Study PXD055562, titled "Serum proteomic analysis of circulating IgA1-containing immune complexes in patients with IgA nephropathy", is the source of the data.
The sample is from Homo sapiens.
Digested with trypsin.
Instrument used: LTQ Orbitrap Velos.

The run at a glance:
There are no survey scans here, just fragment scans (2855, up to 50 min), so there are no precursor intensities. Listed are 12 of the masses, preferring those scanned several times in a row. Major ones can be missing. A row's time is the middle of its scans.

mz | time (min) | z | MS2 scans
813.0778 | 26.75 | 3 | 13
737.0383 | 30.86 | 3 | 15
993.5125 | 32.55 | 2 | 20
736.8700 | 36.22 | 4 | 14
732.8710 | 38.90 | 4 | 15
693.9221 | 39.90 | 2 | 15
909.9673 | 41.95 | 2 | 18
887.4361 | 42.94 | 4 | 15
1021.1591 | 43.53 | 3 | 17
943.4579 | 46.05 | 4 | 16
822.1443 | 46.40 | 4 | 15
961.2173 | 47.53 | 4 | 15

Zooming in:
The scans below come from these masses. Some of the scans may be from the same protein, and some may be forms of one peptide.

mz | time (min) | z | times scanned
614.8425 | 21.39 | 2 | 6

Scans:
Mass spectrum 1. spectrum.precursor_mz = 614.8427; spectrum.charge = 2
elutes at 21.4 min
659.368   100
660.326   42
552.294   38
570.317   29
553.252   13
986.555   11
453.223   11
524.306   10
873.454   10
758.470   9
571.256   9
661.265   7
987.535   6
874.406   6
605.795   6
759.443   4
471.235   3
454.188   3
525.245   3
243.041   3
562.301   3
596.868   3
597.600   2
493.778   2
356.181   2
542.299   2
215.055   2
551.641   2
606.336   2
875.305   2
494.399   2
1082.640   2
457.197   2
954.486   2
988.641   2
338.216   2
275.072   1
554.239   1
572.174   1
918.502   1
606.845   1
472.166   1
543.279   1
Possible peptides: {"EILDVPSTVQK": 0.99}
Source protein: Fibronectin (FN1, P02751)
Ions assigned: 562.30 -> y(5); 659.37 -> y(6); 758.47 -> y(7); 873.45 -> y(8); 986.56 -> y(9); 493.78 -> y(9)²⁺; 471.24 -> b(4); 570.32 -> b(5); 954.49 -> b(9); 1082.64 -> y(10)-NH3; 338.22 -> b(3)-H2O; 453.22 -> b(4)-H2O; 552.29 -> b(5)-H2O; 606.34 -> precursor-NH3²⁺; 606.85 -> precursor-NH3²⁺ iso1

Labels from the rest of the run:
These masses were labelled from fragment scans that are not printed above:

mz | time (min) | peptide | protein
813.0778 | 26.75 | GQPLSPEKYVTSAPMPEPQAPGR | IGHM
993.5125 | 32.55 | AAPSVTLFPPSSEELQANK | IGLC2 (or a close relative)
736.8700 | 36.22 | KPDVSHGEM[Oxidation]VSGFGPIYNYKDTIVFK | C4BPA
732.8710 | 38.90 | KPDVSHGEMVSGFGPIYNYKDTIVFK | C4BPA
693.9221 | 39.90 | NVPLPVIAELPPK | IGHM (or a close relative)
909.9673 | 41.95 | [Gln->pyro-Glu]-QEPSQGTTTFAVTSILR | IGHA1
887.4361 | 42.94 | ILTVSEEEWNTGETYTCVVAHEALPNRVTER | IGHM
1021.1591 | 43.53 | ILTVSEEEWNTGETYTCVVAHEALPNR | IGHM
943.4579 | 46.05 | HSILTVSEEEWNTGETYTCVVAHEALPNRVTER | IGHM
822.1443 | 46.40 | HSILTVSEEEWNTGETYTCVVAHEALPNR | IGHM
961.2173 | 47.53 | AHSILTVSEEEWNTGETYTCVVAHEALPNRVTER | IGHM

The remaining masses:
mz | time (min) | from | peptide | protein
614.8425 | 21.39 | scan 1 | EILDVPSTVQK | FN1
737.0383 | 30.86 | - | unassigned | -